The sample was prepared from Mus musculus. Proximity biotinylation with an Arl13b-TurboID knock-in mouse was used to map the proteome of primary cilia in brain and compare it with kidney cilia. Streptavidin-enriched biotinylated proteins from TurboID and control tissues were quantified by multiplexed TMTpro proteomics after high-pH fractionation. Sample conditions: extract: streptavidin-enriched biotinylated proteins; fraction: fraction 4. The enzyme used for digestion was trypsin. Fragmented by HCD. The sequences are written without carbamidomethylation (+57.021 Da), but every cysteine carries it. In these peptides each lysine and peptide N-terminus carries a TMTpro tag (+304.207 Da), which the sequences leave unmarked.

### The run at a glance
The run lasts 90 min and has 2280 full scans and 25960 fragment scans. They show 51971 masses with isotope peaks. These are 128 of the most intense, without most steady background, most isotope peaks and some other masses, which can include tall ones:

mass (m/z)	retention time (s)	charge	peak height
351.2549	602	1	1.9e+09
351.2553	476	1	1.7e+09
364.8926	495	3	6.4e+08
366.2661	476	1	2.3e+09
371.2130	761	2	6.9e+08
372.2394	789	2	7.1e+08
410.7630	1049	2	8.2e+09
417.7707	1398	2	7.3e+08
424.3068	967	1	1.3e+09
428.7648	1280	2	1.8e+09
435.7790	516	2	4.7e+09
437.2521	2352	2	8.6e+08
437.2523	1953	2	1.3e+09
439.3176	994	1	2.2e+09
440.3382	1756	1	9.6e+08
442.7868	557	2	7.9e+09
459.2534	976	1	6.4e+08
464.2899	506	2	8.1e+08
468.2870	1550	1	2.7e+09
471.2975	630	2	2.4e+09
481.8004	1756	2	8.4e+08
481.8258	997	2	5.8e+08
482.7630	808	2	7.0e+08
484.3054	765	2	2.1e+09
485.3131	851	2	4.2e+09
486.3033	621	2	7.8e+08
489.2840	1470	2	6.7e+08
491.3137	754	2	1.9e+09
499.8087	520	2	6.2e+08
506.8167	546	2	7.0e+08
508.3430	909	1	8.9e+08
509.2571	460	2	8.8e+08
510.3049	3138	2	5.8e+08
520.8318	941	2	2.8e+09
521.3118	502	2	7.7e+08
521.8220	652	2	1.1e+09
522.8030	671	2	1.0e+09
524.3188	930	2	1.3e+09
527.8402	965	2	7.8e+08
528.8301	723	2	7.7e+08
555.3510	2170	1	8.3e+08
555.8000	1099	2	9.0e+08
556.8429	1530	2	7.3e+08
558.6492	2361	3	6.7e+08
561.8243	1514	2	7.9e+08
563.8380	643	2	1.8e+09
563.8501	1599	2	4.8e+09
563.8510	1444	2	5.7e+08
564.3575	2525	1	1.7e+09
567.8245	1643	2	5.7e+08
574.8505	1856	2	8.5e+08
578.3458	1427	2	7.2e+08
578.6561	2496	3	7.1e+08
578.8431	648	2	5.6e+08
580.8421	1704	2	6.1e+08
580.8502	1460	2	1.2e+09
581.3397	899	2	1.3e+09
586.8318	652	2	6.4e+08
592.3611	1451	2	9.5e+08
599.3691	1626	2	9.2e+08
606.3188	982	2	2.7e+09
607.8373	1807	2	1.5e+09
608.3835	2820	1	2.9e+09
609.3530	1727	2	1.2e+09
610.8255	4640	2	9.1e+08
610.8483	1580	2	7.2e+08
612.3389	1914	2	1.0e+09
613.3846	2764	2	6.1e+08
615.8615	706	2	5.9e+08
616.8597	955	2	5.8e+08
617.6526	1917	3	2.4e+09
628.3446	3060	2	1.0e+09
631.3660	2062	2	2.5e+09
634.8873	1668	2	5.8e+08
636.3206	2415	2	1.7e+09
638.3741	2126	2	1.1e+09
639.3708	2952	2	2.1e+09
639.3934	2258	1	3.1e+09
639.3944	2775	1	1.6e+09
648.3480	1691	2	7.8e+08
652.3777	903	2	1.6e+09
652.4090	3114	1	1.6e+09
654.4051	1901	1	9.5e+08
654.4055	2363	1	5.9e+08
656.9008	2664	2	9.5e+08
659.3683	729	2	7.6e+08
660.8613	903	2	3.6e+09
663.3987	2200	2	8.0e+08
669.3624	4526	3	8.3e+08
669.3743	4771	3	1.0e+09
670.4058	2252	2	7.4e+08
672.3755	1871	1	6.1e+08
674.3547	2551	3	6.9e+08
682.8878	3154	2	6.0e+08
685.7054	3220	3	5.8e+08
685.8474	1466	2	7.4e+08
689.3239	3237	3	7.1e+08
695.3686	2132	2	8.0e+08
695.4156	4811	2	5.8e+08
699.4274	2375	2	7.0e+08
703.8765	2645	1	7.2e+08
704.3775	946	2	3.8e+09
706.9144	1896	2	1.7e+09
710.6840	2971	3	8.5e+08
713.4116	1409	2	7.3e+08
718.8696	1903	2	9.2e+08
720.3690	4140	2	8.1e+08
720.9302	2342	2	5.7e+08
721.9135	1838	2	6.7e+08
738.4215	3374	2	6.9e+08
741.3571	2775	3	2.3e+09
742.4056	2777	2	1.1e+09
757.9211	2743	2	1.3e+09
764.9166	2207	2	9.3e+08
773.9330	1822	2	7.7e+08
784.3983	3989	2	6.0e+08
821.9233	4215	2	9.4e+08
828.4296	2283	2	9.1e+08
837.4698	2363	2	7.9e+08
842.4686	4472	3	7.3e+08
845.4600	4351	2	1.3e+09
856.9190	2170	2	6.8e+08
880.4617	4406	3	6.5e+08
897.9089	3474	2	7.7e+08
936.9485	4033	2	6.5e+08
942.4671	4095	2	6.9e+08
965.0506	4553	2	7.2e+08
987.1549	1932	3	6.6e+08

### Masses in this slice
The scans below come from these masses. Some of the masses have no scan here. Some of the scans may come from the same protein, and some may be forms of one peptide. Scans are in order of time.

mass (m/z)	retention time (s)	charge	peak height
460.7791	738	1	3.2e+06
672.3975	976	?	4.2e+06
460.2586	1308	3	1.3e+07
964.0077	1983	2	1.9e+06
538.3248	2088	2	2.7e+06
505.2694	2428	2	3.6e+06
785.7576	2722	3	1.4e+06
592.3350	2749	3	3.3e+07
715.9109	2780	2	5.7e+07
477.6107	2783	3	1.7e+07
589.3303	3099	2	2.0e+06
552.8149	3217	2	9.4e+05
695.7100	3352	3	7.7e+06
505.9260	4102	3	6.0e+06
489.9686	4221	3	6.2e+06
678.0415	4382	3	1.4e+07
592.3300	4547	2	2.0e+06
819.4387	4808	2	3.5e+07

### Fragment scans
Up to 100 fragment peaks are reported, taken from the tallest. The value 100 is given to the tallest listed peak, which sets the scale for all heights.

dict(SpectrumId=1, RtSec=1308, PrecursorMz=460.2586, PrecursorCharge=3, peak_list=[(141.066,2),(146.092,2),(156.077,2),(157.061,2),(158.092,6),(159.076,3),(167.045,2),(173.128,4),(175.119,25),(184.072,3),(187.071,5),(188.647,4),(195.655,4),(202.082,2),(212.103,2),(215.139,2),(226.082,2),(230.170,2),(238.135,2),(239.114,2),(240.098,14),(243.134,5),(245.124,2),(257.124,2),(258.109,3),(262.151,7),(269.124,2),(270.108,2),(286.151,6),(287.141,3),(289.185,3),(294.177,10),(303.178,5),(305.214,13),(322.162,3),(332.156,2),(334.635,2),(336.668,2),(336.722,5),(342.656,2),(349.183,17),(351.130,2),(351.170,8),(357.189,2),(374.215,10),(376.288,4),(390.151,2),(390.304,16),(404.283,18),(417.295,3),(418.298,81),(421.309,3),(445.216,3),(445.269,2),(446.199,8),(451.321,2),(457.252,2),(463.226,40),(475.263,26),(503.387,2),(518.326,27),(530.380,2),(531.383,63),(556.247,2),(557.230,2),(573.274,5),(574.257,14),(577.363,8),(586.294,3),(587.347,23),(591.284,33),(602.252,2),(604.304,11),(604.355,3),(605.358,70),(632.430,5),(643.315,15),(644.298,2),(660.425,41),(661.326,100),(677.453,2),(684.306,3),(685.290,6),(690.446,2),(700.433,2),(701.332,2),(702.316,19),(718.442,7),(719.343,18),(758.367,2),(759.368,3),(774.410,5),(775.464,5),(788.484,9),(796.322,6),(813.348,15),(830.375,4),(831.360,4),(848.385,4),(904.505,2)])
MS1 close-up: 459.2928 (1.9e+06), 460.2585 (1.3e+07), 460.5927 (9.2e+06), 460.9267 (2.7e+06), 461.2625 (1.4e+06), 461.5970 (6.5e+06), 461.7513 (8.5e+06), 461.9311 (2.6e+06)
Plausible peptides:
#1 VNSLGETAQR | high
Protein: Spectrin alpha chain, non-erythrocytic 1 (Sptan1, P16546)
Fragment assignments: 158.09 -> y1-NH3 | 159.08 -> int. GE-CO | 175.12 -> y1 | 184.07 -> int. NS-H2O | 187.07 -> int. GE | 202.08 -> int. NS | 238.14 -> y4²⁺ | 286.15 -> y2-NH3 | 303.18 -> y2 | 305.21 -> whole tag | 322.16 -> y6-H2O²⁺ | 357.19 -> y3-NH3 | 374.22 -> y3 | 376.29 -> a1 | 404.28 -> b1 | 457.25 -> y4-H2O | 475.26 -> y4 | 518.33 -> b2 | 577.36 -> a3 | 586.29 -> y5-H2O | 587.35 -> b3-H2O | 604.30 -> y5 | 605.36 -> b3 | 643.32 -> y6-H2O | 644.30 -> y6-NH3 | 661.33 -> y6 | 690.45 -> a4 | 700.43 -> b4-H2O | 718.44 -> b4 | 774.41 -> y7 | 775.46 -> b5 | 904.51 -> b6

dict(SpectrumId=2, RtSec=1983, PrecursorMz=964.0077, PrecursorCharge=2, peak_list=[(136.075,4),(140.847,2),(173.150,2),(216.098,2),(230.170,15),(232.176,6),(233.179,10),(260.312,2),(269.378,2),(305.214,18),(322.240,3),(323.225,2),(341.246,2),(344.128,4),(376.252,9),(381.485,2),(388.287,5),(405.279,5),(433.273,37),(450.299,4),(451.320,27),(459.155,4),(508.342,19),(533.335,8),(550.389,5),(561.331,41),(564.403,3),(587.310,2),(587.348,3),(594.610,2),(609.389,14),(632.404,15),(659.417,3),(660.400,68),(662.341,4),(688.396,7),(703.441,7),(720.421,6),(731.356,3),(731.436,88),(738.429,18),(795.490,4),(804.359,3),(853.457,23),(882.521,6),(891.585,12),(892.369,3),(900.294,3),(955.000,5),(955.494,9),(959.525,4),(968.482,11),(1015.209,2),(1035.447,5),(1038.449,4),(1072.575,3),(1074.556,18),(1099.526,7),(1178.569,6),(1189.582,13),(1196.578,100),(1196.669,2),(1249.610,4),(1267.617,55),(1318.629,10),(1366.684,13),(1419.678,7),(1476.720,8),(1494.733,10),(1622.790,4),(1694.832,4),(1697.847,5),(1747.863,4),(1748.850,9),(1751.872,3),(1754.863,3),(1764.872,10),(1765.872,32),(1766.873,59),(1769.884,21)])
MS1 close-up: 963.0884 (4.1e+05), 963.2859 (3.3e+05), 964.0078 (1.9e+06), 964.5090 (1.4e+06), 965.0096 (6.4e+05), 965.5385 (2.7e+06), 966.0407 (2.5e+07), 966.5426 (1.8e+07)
Plausible peptides:
#1 QQVAPMDDETGK | high
Protein: Spectrin alpha chain, non-erythrocytic 1 (Sptan1, P16546)
Fragment assignments: 305.21 -> whole tag | 344.13 -> int. PMD | 405.28 -> a1 | 433.27 -> b1 | 451.32 -> y1 | 459.16 -> int. PMDD | 508.34 -> y2 | 533.34 -> a2 | 561.33 -> b2 | 609.39 -> y3 | 632.40 -> a3 | 660.40 -> b3 | 703.44 -> a4 | 720.42 -> y4-H2O | 731.44 -> b4 | 738.43 -> y4 | 853.46 -> y5 | 955.00 -> parent-H2O²⁺ | 955.49 -> parent-NH3²⁺ | 959.53 -> b6 | 968.48 -> y6 | 1074.56 -> b7 | 1099.53 -> y7 | 1178.57 -> y8-H2O | 1189.58 -> b8 | 1196.58 -> y8 | 1249.61 -> y9-H2O | 1267.62 -> y9 | 1318.63 -> b9 | 1366.68 -> y10 | 1419.68 -> b10 | 1494.73 -> y11

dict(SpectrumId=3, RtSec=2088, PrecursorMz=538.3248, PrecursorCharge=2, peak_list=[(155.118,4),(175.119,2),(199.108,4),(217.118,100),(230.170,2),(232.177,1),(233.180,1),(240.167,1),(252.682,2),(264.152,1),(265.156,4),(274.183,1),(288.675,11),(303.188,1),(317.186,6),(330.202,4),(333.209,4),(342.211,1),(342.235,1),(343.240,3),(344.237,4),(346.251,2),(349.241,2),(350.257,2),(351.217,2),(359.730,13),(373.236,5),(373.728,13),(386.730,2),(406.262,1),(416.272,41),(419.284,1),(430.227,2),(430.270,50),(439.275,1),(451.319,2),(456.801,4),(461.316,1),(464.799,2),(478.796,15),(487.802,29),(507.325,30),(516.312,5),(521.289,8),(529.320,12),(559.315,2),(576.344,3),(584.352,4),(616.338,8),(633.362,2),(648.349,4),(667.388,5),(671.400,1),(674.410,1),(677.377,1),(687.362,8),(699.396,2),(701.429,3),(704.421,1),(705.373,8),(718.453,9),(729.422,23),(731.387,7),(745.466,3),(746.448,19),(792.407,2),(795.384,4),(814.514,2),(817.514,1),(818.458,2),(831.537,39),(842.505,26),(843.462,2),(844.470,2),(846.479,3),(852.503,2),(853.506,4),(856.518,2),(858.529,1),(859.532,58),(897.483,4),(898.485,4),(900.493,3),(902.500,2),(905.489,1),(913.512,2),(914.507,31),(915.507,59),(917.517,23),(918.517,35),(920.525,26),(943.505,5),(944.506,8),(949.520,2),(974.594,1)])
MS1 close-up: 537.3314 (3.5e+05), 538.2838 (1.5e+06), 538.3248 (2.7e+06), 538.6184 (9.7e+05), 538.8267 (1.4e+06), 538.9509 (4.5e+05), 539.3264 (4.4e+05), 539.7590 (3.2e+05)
Plausible peptides:
#1 RDGIIPT | medium
#2 RDGLLPT | very low
The sequence fits with Ile and with Leu.
Protein: Serine/threonine-protein phosphatase 2A 56 kDa regulatory subunit epsilon isoform (Ppp2r5e, Q61151) (or a close relative)
Fragment assignments, assuming the first: 199.11 -> y2-H2O | 217.12 -> y2 | 330.20 -> y3 | 373.73 -> b4²⁺ | 430.27 -> b5²⁺ | 461.32 -> b1 | 478.80 -> b6²⁺ | 529.32 -> parent-H2O²⁺ | 559.32 -> b2-NH3 | 576.34 -> b2 | 616.34 -> b3-NH3 | 633.36 -> b3 | 718.45 -> a4 | 729.42 -> b4-NH3 | 746.45 -> b4 | 831.54 -> a5 | 842.51 -> b5-NH3 | 859.53 -> b5
Probable second peptide in the scan: TDPSIM[Oxidation]GGM[Oxidation]IVR [z=3] - 175.12 -> y1 | 521.29 -> b2 | 648.35 -> y6 | 705.37 -> b4 | 795.38 -> y7 | 818.46 -> b5

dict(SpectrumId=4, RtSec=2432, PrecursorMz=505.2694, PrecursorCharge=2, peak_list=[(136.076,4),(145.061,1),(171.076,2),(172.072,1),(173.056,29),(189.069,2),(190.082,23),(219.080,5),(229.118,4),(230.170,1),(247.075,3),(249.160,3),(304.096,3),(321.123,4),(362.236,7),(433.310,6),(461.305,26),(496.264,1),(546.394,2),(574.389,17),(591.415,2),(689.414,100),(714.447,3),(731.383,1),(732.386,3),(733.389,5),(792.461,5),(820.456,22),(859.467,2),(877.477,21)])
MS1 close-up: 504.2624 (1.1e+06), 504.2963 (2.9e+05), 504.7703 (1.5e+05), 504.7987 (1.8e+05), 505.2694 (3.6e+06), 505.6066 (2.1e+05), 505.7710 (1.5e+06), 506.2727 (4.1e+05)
Plausible peptides:
#1 GVIDMGN | high
Protein: Spectrin alpha chain, non-erythrocytic 1 (Sptan1, P16546)
Fragment assignments: 172.07 -> y2-H2O | 173.06 -> y2-NH3 | 189.07 -> int. MG | 190.08 -> y2 | 219.08 -> int. DM-CO | 229.12 -> int. ID | 247.08 -> int. DM | 304.10 -> y3-NH3 | 321.12 -> y3 | 362.24 -> b1 | 433.31 -> a2 | 461.31 -> b2 | 496.26 -> parent-H2O²⁺ | 546.39 -> a3 | 574.39 -> b3 | 689.41 -> b4 | 792.46 -> a5 | 820.46 -> b5 | 859.47 -> b6-H2O | 877.48 -> b6

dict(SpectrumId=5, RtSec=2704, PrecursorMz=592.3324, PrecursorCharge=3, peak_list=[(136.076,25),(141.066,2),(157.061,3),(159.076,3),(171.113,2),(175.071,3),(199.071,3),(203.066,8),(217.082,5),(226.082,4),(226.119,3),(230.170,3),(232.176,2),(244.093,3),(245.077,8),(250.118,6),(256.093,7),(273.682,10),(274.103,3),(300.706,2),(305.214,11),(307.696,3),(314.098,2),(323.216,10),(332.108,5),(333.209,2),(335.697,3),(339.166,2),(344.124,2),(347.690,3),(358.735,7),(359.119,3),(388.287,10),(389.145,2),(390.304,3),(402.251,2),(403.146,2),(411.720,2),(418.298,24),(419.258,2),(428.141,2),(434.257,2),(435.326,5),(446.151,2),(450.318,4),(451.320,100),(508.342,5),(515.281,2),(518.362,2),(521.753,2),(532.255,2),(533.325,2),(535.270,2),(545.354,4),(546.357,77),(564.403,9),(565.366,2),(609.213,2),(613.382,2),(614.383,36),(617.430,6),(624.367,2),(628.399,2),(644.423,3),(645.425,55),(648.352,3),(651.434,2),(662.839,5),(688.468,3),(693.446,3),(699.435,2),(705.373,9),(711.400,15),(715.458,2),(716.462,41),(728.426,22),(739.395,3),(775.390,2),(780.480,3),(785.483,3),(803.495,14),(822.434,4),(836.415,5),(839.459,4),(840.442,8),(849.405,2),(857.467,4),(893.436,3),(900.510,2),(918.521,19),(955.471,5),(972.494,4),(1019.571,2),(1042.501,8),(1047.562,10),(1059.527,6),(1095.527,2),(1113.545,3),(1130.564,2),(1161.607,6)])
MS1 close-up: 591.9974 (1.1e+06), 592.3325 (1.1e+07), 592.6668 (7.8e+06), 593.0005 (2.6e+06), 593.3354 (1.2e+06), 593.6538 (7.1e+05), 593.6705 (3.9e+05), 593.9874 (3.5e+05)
Plausible peptides:
#1 LQVASDENYK | high
Protein: Spectrin alpha chain, non-erythrocytic 1 (Sptan1, P16546)
Fragment assignments: 136.08 -> immonium Y | 141.07 -> int. AS-H2O | 159.08 -> int. AS | 171.11 -> int. VA | 175.07 -> int. SD-CO | 203.07 -> int. SD | 217.08 -> int. DE-CO | 226.08 -> int. EN-H2O | 244.09 -> int. EN | 245.08 -> int. DE | 256.09 -> int. ASD-H2O | 274.10 -> int. ASD | 305.21 -> whole tag | 307.70 -> y2²⁺ | 314.10 -> int. SDE-H2O | 332.11 -> int. SDE | 359.12 -> int. DEN | 390.30 -> a1 | 403.15 -> int. ASDE | 418.30 -> b1 | 446.15 -> int. SDEN | 451.32 -> y1 | 518.36 -> a2 | 521.75 -> y6-NH3²⁺ | 546.36 -> b2 | 614.38 -> y2 | 617.43 -> a3 | 628.40 -> b3-NH3 | 645.43 -> b3 | 688.47 -> a4 | 699.44 -> b4-NH3 | 711.40 -> y3-NH3 | 716.46 -> b4 | 728.43 -> y3 | 785.48 -> b5-H2O | 803.50 -> b5 | 839.46 -> y4-H2O | 840.44 -> y4-NH3 | 857.47 -> y4 | 900.51 -> b6-H2O | 918.52 -> b6 | 955.47 -> y5-NH3 | 972.49 -> y5 | 1019.57 -> a7 | 1042.50 -> y6-NH3 | 1047.56 -> b7 | 1059.53 -> y6 | 1113.55 -> y7-NH3 | 1130.56 -> y7 | 1161.61 -> b8
Probable second peptide in the scan: EVDGMGTSEIK [z=3] - 533.33 -> b2 | 564.40 -> y2 | 648.35 -> b3 | 693.45 -> y3 | 705.37 -> b4 | 780.48 -> y4 | 836.42 -> b5 | 893.44 -> b6

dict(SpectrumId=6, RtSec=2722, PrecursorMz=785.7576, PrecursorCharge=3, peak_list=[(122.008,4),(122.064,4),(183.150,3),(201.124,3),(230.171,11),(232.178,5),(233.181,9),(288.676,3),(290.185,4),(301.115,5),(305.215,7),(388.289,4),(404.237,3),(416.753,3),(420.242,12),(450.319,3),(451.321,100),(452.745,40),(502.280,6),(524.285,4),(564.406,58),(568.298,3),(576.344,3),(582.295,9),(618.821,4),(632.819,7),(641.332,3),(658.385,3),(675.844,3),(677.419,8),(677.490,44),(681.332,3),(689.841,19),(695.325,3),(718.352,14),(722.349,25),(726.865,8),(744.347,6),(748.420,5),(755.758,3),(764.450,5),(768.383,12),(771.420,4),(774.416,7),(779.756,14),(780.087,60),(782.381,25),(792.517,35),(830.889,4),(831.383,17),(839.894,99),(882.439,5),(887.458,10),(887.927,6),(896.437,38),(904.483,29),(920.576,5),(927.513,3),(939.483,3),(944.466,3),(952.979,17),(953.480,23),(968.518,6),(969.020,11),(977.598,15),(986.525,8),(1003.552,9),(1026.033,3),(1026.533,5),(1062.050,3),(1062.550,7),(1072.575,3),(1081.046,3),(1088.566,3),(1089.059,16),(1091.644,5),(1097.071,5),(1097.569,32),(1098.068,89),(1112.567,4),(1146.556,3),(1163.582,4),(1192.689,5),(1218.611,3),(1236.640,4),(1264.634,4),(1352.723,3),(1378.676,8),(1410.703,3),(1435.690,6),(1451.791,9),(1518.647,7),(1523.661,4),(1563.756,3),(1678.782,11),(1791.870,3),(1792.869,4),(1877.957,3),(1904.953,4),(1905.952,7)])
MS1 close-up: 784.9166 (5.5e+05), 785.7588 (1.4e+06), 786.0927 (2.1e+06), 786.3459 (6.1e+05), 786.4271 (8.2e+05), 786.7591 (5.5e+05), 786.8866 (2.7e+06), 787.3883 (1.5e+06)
Plausible peptides:
#1 DRVNDVCTNGQDLIK | high
Protein: Spectrin alpha chain, non-erythrocytic 1 (Sptan1, P16546)
Fragment assignments: 288.68 -> b2²⁺ | 301.12 -> int. GQD | 305.22 -> whole tag | 420.24 -> b1 | 451.32 -> y1 | 452.75 -> b5²⁺ | 502.28 -> b6²⁺ | 564.41 -> y2 | 576.34 -> b2 | 582.30 -> b7²⁺ | 632.82 -> b8²⁺ | 658.39 -> b3-NH3 | 677.49 -> y3 | 681.33 -> b9-NH3²⁺ | 689.84 -> b9²⁺ | 718.35 -> b10²⁺ | 779.76 -> parent-H2O³⁺ | 780.09 -> parent-NH3³⁺ | 782.38 -> b11²⁺ | 792.52 -> y4 | 830.89 -> b12-H2O²⁺ | 831.38 -> b12-NH3²⁺ | 839.89 -> b12²⁺ | 887.46 -> b5-NH3 | 887.93 -> b13-NH3²⁺ | 896.44 -> b13²⁺ | 904.48 -> b5 | 920.58 -> y5 | 944.47 -> b14-NH3²⁺ | 952.98 -> b14²⁺ | 953.48 -> b14²⁺ isotope | 968.52 -> y14²⁺ | 969.02 -> y14²⁺ isotope | 977.60 -> y6 | 986.53 -> b6-NH3 | 1003.55 -> b6 | 1091.64 -> y7 | 1146.56 -> b7-NH3 | 1163.58 -> b7 | 1192.69 -> y8 | 1236.64 -> a8 | 1264.63 -> b8 | 1352.72 -> y9 | 1378.68 -> b9 | 1435.69 -> b10 | 1451.79 -> y10 | 1563.76 -> b11 | 1678.78 -> b12 | 1791.87 -> b13 | 1792.87 -> b13 isotope | 1904.95 -> b14 | 1905.95 -> b14 isotope

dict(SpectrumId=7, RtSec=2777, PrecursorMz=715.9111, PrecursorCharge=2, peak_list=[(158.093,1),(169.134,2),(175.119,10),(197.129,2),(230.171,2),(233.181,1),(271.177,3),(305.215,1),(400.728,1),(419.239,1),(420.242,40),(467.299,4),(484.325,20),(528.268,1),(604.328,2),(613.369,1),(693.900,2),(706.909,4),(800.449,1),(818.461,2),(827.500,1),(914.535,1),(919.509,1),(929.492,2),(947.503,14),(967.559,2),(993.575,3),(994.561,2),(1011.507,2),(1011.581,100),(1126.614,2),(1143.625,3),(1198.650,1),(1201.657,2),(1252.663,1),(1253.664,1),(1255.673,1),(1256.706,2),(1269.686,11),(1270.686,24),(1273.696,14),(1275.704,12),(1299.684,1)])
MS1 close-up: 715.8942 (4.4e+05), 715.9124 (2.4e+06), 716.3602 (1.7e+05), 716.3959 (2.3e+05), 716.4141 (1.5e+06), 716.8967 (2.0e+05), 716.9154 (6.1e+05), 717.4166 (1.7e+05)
Plausible peptides:
#1 DPSLTEPVIR | high
Protein: Serine/threonine-protein phosphatase 2A 56 kDa regulatory subunit epsilon isoform (Ppp2r5e, Q61151)
Fragment assignments: 158.09 -> y1-NH3 | 169.13 -> int. PV-CO | 175.12 -> y1 | 197.13 -> int. PV | 271.18 -> y2-NH3 | 305.22 -> whole tag | 420.24 -> b1 | 467.30 -> y4-NH3 | 484.33 -> y4 | 528.27 -> int. PSLTE | 604.33 -> b3 | 613.37 -> y5 | 706.91 -> parent-H2O²⁺ | 800.45 -> b5-H2O | 818.46 -> b5 | 827.50 -> y7 | 914.54 -> y8 | 919.51 -> a6 | 929.49 -> b6-H2O | 947.50 -> b6 | 993.58 -> y9-H2O | 994.56 -> y9-NH3 | 1011.58 -> y9 | 1143.63 -> b8 | 1256.71 -> b9

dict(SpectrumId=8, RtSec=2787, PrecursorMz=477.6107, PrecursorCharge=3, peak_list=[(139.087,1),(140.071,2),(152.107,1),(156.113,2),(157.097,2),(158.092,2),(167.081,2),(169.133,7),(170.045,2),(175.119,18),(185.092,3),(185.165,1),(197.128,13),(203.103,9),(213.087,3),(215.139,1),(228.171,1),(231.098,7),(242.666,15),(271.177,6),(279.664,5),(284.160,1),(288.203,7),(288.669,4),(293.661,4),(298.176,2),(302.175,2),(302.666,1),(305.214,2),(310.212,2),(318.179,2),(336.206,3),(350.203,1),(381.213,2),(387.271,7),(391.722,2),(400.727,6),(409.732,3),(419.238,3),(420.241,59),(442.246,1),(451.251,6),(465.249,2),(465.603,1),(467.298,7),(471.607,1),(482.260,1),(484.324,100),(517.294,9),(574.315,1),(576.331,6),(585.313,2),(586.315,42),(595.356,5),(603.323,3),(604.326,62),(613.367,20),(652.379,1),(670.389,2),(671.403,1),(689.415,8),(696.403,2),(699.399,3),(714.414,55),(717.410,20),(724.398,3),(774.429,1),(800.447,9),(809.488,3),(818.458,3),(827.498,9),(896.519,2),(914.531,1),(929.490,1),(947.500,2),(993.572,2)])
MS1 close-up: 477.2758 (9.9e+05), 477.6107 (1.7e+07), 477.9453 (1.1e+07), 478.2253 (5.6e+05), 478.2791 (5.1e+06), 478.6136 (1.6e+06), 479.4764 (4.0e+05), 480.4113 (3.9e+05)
Same neutral mass as scan 7, at another charge and at about the same time. Shared peaks include scan 7's b3, b5, b6, y1, y4, y5, y7 and y8.
Plausible peptides:
#1 DPSLTEPVIR | high
Protein: Serine/threonine-protein phosphatase 2A 56 kDa regulatory subunit epsilon isoform (Ppp2r5e, Q61151)
Fragment assignments: 157.10 -> int. PS-CO | 158.09 -> y1-NH3 | 167.08 -> int. PS-H2O | 169.13 -> int. PV-CO | 175.12 -> y1 | 185.09 -> int. PS | 197.13 -> int. PV | 203.10 -> int. TE-CO | 213.09 -> int. TE-H2O | 215.14 -> int. LT | 231.10 -> int. TE | 242.67 -> y4²⁺ | 271.18 -> y2-NH3 | 288.20 -> y2 | 298.18 -> int. PSL | 305.21 -> whole tag | 310.21 -> int. PVI | 387.27 -> y3 | 420.24 -> b1 | 467.30 -> y4-NH3 | 471.61 -> parent-H2O³⁺ | 484.32 -> y4 | 517.29 -> b2 | 576.33 -> a3 | 586.32 -> b3-H2O | 595.36 -> y5-H2O | 604.33 -> b3 | 613.37 -> y5 | 689.42 -> a4 | 696.40 -> y6-H2O | 699.40 -> b4-H2O | 714.41 -> y6 | 717.41 -> b4 | 800.45 -> b5-H2O | 809.49 -> y7-H2O | 818.46 -> b5 | 827.50 -> y7 | 896.52 -> y8-H2O | 914.53 -> y8 | 929.49 -> b6-H2O | 947.50 -> b6 | 993.57 -> y9-H2O

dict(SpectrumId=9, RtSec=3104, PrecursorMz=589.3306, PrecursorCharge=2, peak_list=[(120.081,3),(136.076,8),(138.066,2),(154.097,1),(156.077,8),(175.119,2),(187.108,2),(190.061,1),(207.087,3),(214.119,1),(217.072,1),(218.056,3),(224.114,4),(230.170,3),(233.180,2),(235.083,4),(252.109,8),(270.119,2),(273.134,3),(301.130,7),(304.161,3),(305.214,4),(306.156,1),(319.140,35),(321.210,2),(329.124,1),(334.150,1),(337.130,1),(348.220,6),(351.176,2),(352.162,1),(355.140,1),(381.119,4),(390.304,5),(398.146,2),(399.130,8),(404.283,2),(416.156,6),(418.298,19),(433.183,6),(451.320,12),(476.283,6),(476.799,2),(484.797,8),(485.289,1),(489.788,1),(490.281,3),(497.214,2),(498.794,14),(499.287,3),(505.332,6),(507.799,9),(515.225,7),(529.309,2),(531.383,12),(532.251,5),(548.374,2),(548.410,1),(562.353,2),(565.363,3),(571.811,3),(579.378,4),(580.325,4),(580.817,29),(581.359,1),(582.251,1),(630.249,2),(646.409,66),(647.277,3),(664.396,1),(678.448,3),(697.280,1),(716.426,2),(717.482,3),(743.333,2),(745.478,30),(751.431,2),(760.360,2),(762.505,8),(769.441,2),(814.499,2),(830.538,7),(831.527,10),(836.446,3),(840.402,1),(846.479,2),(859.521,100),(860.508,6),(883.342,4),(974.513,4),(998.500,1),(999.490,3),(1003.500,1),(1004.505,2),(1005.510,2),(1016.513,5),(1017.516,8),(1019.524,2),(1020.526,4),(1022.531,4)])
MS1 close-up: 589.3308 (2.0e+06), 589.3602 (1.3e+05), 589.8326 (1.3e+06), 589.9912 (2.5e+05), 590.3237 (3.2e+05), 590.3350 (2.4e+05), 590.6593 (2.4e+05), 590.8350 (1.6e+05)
Plausible peptides:
#1 LIDVNHY | high
Protein: Spectrin alpha chain, non-erythrocytic 1 (Sptan1, P16546)
Fragment assignments: 136.08 -> immonium Y | 214.12 -> int. VN | 224.11 -> int. NH-CO | 252.11 -> int. NH | 301.13 -> y2-H2O | 305.21 -> whole tag | 319.14 -> y2 | 351.18 -> int. VNH | 390.30 -> a1 | 416.16 -> y3-NH3 | 418.30 -> b1 | 433.18 -> y3 | 489.79 -> b6-H2O²⁺ | 490.28 -> b6-NH3²⁺ | 498.79 -> b6²⁺ | 515.23 -> y4-NH3 | 531.38 -> b2 | 532.25 -> y4 | 580.33 -> parent-H2O²⁺ | 580.82 -> parent-NH3²⁺ | 630.25 -> y5-NH3 | 646.41 -> b3 | 647.28 -> y5 | 717.48 -> a4 | 743.33 -> y6-NH3 | 745.48 -> b4 | 760.36 -> y6 | 831.53 -> a5 | 859.52 -> b5

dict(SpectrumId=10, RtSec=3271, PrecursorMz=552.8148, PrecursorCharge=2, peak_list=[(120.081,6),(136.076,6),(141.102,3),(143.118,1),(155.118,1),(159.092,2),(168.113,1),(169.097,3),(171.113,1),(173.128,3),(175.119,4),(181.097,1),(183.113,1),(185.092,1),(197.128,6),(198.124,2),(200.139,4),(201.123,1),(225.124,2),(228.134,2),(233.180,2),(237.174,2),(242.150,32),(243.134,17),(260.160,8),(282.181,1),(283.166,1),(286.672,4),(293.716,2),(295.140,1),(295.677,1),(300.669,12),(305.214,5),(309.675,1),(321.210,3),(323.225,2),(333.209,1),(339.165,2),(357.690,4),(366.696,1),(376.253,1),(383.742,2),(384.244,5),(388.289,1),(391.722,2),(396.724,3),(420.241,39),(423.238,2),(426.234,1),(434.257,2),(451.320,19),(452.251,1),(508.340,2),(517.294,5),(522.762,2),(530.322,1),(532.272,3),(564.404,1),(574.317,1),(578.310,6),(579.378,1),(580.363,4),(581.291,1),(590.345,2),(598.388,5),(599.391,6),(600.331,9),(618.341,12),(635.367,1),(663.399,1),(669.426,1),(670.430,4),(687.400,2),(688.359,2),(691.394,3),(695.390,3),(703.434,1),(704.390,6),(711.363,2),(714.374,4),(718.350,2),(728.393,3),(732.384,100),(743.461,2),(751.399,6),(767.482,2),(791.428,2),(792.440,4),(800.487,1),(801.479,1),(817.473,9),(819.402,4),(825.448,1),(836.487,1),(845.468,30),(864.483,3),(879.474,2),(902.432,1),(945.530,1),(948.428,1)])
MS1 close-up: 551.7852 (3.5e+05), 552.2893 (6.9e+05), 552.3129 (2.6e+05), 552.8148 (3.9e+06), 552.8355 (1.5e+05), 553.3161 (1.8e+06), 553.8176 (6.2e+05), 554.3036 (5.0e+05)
Plausible peptides:
#1 DPTNIQL | fairly high
Protein: a variant or close relative of Spectrin alpha chain, non-erythrocytic 1 (Sptan1, P16546)
Fragment assignments: 200.14 -> int. NI-CO | 228.13 -> int. NI | 242.15 -> y2-H2O | 243.13 -> y2-NH3 | 260.16 -> y2 | 305.21 -> whole tag | 420.24 -> b1 | 426.23 -> int. PTNI | 517.29 -> b2 | 590.35 -> a3 | 600.33 -> b3-H2O | 618.34 -> b3 | 704.39 -> a4 | 714.37 -> b4-H2O | 732.38 -> b4 | 817.47 -> a5 | 845.47 -> b5

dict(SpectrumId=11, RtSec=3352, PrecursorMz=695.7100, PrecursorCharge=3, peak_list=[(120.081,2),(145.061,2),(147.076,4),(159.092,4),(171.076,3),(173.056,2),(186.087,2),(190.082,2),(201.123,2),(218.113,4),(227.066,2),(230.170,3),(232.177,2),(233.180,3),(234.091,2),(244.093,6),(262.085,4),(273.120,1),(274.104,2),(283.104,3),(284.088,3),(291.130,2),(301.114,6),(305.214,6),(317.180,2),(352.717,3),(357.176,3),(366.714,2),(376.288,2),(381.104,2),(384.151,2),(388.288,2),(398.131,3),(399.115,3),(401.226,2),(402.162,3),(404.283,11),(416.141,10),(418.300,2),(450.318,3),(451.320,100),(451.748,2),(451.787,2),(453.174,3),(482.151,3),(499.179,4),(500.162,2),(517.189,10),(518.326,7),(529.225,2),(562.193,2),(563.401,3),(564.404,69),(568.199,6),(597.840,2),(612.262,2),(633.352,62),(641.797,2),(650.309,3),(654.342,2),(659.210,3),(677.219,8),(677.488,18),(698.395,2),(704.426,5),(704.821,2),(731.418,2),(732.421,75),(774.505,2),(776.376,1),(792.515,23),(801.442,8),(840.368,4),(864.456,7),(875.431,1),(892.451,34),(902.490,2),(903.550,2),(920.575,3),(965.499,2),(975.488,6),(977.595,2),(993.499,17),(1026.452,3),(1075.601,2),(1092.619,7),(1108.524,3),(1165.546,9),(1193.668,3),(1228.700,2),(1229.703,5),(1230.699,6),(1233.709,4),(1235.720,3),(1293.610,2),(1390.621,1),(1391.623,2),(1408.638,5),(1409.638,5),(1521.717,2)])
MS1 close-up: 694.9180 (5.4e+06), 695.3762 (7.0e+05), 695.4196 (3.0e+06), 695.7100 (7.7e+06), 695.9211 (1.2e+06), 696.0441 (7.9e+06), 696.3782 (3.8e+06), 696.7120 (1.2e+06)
Relative to scan 6, this peptide measures about 270.14 Da lighter. The peaks in common include scan 6's y1, y2, y3, y4, y5 and y6. Shifted by that mass: scan 6's b9 to 1108.52 (b7 here), b10 to 1165.55 (b8 here), b11 to 1293.61 (b9 here), b12 to 1408.64 (b10 here), b13 to 1521.72 (b11 here).
Plausible peptides:
#1 VNDVCTN[Deamidated]GQDLIK | high
Protein: Spectrin alpha chain, non-erythrocytic 1 (Sptan1, P16546)
Fragment assignments: 145.06 -> int. N[Deamidated]G-CO | 173.06 -> int. N[Deamidated]G | 186.09 -> int. GQ | 234.09 -> int. CT-CO | 244.09 -> int. QD | 262.09 -> int. CT | 274.10 -> int. TN[Deamidated]G | 301.11 -> int. N[Deamidated]GQ | 305.21 -> whole tag | 357.18 -> int. QDL | 376.29 -> a1 | 402.16 -> int. TN[Deamidated]GQ | 404.28 -> b1 | 416.14 -> int. N[Deamidated]GQD | 451.32 -> y1 | 451.79 -> y5-H2O²⁺ | 518.33 -> b2 | 564.40 -> y2 | 633.35 -> b3 | 677.49 -> y3 | 704.43 -> a4 | 732.42 -> b4 | 774.51 -> y4-H2O | 792.52 -> y4 | 864.46 -> a5 | 875.43 -> b5-NH3 | 892.45 -> b5 | 903.55 -> y5-NH3 | 920.58 -> y5 | 965.50 -> a6 | 975.49 -> b6-H2O | 977.60 -> y6 | 993.50 -> b6 | 1075.60 -> y7-NH3 | 1092.62 -> y7 | 1108.52 -> b7 | 1165.55 -> b8 | 1193.67 -> y8 | 1293.61 -> b9 | 1390.62 -> b10-H2O | 1391.62 -> b10-H2O isotope | 1408.64 -> b10 | 1409.64 -> b10 isotope | 1521.72 -> b11

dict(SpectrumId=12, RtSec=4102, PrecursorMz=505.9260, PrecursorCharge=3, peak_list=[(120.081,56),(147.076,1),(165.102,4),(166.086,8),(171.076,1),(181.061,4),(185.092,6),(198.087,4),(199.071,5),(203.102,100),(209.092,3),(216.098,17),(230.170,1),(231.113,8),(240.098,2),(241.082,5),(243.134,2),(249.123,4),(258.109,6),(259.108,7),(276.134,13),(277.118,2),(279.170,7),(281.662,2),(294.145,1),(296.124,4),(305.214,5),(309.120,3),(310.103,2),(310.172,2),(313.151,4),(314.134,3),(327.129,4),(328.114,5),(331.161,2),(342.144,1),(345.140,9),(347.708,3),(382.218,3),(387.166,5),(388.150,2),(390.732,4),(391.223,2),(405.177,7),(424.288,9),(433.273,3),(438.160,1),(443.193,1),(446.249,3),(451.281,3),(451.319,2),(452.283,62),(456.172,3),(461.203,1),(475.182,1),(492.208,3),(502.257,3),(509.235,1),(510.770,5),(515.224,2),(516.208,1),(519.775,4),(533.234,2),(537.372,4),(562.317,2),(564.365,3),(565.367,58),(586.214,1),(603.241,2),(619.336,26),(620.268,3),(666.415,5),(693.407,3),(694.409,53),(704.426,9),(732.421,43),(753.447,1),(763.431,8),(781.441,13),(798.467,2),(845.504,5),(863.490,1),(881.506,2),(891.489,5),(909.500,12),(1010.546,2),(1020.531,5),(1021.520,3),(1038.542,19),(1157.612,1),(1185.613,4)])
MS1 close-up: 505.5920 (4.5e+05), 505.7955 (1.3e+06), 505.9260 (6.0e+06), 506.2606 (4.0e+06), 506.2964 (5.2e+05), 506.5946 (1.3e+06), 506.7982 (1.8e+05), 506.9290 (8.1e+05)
Plausible peptides:
#1 FLESQEFQPS | high
Protein: Serine/threonine-protein phosphatase 2A 56 kDa regulatory subunit epsilon isoform (Ppp2r5e, Q61151)
Fragment assignments: 120.08 -> immonium F | 185.09 -> y2-H2O | 198.09 -> int. SQ-H2O | 203.10 -> y2 | 216.10 -> int. SQ | 240.10 -> int. QE-H2O | 243.13 -> int. LE | 249.12 -> int. EF-CO | 258.11 -> int. QE | 259.11 -> int. EF-H2O | 276.13 -> int. FQ | 277.12 -> int. EF | 305.21 -> whole tag | 313.15 -> y3-H2O | 314.13 -> y3-NH3 | 327.13 -> int. ESQ-H2O | 331.16 -> y3 | 345.14 -> int. ESQ | 387.17 -> int. QEF-H2O | 405.18 -> int. QEF | 424.29 -> a1 | 452.28 -> b1 | 461.20 -> y4-NH3 | 492.21 -> int. SQEF | 533.23 -> int. QEFQ | 537.37 -> a2 | 565.37 -> b2 | 666.42 -> a3 | 694.41 -> b3 | 753.45 -> a4 | 763.43 -> b4-H2O | 781.44 -> b4 | 881.51 -> a5 | 891.49 -> b5-H2O | 909.50 -> b5 | 1010.55 -> a6 | 1020.53 -> b6-H2O | 1021.52 -> b6-NH3 | 1038.54 -> b6 | 1157.61 -> a7 | 1185.61 -> b7

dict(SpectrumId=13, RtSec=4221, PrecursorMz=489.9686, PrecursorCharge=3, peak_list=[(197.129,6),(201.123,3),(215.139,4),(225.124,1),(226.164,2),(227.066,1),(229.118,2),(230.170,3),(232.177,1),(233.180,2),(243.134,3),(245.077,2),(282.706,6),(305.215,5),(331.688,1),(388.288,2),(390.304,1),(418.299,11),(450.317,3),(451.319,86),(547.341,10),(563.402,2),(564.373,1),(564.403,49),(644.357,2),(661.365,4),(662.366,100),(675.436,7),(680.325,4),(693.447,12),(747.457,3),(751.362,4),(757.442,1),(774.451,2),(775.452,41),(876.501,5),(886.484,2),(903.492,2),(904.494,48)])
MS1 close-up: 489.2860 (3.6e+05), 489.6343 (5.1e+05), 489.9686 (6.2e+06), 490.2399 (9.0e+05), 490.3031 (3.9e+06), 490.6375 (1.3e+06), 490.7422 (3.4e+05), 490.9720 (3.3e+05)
Plausible peptides:
#1 LEDLELK | fairly high
Protein: Serine/threonine-protein phosphatase 2A 56 kDa regulatory subunit epsilon isoform (Ppp2r5e, Q61151) (or a close relative)
Fragment assignments: 201.12 -> int. DL-CO | 215.14 -> int. LE-CO | 225.12 -> int. LE-H2O | 226.16 -> y1²⁺ | 227.07 -> int. ED-H2O | 229.12 -> int. DL | 243.13 -> int. LE | 245.08 -> int. ED | 282.71 -> y2²⁺ | 305.22 -> whole tag | 390.30 -> a1 | 418.30 -> b1 | 451.32 -> y1 | 547.34 -> b2 | 564.40 -> y2 | 644.36 -> b3-H2O | 662.37 -> b3 | 675.44 -> y3-H2O | 693.45 -> y3 | 747.46 -> a4 | 757.44 -> b4-H2O | 775.45 -> b4 | 876.50 -> a5 | 886.48 -> b5-H2O | 904.49 -> b5

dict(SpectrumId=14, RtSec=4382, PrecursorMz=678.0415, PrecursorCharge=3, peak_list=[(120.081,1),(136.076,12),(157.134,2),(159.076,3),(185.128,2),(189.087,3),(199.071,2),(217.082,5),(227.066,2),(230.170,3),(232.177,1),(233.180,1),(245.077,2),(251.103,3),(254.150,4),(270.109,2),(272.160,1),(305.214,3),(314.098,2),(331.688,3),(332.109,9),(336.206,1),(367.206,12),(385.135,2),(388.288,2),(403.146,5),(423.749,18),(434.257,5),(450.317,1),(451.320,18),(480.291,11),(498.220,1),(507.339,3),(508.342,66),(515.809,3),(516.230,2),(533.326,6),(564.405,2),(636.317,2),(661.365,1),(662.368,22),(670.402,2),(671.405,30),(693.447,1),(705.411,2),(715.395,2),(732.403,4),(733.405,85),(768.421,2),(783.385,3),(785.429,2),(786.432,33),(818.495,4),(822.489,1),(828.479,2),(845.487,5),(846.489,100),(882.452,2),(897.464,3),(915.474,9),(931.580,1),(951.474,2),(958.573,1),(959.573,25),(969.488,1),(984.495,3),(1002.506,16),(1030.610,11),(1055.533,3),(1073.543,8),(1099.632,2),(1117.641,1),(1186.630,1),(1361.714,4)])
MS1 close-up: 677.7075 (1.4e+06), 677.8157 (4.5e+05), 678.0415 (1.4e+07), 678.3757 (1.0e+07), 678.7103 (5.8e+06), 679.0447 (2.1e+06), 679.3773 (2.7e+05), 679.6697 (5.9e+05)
Plausible peptides:
#1 EVEALLASEDYGK | high
Protein: Spectrin alpha chain, non-erythrocytic 1 (Sptan1, P16546)
Fragment assignments: 136.08 -> immonium Y | 157.13 -> int. AL-CO | 159.08 -> int. AS | 185.13 -> int. AL | 189.09 -> int. SE-CO | 199.07 -> int. SE-H2O | 217.08 -> int. SE | 227.07 -> int. ED-H2O | 245.08 -> int. ED | 254.15 -> int. LAS-H2O | 272.16 -> int. LAS | 305.21 -> whole tag | 314.10 -> int. SED-H2O | 332.11 -> int. SED | 336.21 -> y3²⁺ | 403.15 -> int. ASED | 434.26 -> b1 | 451.32 -> y1 | 508.34 -> y2 | 533.33 -> b2 | 662.37 -> b3 | 671.41 -> y3 | 705.41 -> a4 | 715.40 -> b4-H2O | 733.41 -> b4 | 768.42 -> y4-H2O | 786.43 -> y4 | 818.50 -> a5 | 828.48 -> b5-H2O | 846.49 -> b5 | 897.46 -> y5-H2O | 915.47 -> y5 | 931.58 -> a6 | 959.57 -> b6 | 984.50 -> y6-H2O | 1002.51 -> y6 | 1030.61 -> b7 | 1055.53 -> y7-H2O | 1073.54 -> y7 | 1099.63 -> b8-H2O | 1117.64 -> b8 | 1186.63 -> y8 | 1361.71 -> b10

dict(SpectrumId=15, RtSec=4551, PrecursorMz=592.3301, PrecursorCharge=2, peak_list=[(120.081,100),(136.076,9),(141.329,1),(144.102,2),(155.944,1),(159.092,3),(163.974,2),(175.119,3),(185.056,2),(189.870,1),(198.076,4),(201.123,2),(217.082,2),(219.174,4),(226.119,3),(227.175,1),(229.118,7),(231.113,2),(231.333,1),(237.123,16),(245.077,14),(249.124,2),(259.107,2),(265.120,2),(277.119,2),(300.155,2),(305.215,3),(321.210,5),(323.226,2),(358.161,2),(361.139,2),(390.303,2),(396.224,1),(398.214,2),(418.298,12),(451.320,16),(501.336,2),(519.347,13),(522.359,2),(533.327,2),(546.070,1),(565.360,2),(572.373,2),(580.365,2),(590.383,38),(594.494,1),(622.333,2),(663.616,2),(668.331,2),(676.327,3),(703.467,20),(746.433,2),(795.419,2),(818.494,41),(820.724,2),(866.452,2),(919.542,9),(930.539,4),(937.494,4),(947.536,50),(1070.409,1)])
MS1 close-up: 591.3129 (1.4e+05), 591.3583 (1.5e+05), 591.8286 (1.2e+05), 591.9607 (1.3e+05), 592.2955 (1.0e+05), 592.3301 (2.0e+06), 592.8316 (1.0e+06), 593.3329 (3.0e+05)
Plausible peptides:
#1 ITALDEFA | high
Protein: Spectrin alpha chain, non-erythrocytic 1 (Sptan1, P16546)
Fragment assignments: 120.08 -> immonium F | 201.12 -> int. LD-CO | 217.08 -> int. DE-CO | 229.12 -> int. LD | 237.12 -> y2 | 245.08 -> int. DE | 249.12 -> int. EF-CO | 259.11 -> int. EF-H2O | 277.12 -> int. EF | 300.16 -> int. ALD | 305.22 -> whole tag | 358.16 -> int. LDE | 390.30 -> a1 | 418.30 -> b1 | 501.34 -> b2-H2O | 519.35 -> b2 | 572.37 -> b3-H2O | 590.38 -> b3 | 703.47 -> b4 | 818.49 -> b5 | 919.54 -> a6 | 947.54 -> b6

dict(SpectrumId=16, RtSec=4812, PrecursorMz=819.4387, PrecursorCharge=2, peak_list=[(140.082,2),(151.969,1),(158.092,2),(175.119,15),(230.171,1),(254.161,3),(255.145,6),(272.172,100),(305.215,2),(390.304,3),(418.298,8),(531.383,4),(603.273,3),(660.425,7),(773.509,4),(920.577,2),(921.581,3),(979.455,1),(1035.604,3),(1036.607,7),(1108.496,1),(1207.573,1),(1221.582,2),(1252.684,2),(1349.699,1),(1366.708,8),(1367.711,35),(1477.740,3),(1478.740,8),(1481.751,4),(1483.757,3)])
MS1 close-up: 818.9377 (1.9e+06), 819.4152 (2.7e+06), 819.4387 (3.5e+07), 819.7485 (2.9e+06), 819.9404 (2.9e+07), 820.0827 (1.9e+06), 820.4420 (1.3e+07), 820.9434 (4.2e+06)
Plausible peptides:
#1 LLELFDSEDPR | high
Protein: Serine/threonine-protein phosphatase 2A 56 kDa regulatory subunit epsilon isoform (Ppp2r5e, Q61151) (or a close relative)
Fragment assignments: 158.09 -> y1-NH3 | 175.12 -> y1 | 254.16 -> y2-H2O | 255.15 -> y2-NH3 | 272.17 -> y2 | 305.22 -> whole tag | 390.30 -> a1 | 418.30 -> b1 | 531.38 -> b2 | 603.27 -> y5 | 660.43 -> b3 | 773.51 -> b4 | 920.58 -> b5 | 1035.60 -> b6 | 1366.71 -> b9

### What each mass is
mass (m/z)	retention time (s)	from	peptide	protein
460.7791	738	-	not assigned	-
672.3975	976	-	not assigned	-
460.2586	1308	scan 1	VNSLGETAQR	Sptan1
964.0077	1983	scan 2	QQVAPMDDETGK	Sptan1
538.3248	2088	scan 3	RDGIIPT (I or L uncertain)	Ppp2r5e (or a close relative)
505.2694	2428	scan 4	GVIDMGN	Sptan1
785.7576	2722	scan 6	DRVNDVCTNGQDLIK	Sptan1
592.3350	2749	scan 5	LQVASDENYK	Sptan1
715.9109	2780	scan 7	DPSLTEPVIR	Ppp2r5e
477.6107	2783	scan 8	DPSLTEPVIR	Ppp2r5e
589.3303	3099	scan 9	LIDVNHY	Sptan1
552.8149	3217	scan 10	DPTNIQL	a variant or close relative of Sptan1
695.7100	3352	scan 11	VNDVCTN[Deamidated]GQDLIK	Sptan1
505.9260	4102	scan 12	FLESQEFQPS	Ppp2r5e
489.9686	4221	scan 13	LEDLELK	Ppp2r5e (or a close relative)
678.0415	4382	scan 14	EVEALLASEDYGK	Sptan1
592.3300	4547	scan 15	ITALDEFA	Sptan1
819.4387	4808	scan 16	LLELFDSEDPR	Ppp2r5e (or a close relative)

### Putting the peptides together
- Scans 1, 2, 4, 5, 6, 9, 10, 11, 14 and 15: 10 peptides of Spectrin alpha chain, non-erythrocytic 1 (Sptan1, P16546) or of its close relatives.
- Scans 3, 7, 8, 12, 13 and 16: 5 peptides of Serine/threonine-protein phosphatase 2A 56 kDa regulatory subunit epsilon isoform (Ppp2r5e, Q61151). These scans cover residues 161-170, 184-194, 295-304, 450-456 and 461-467 of its 467 residues. 3 of the peptides could also come from a close relative.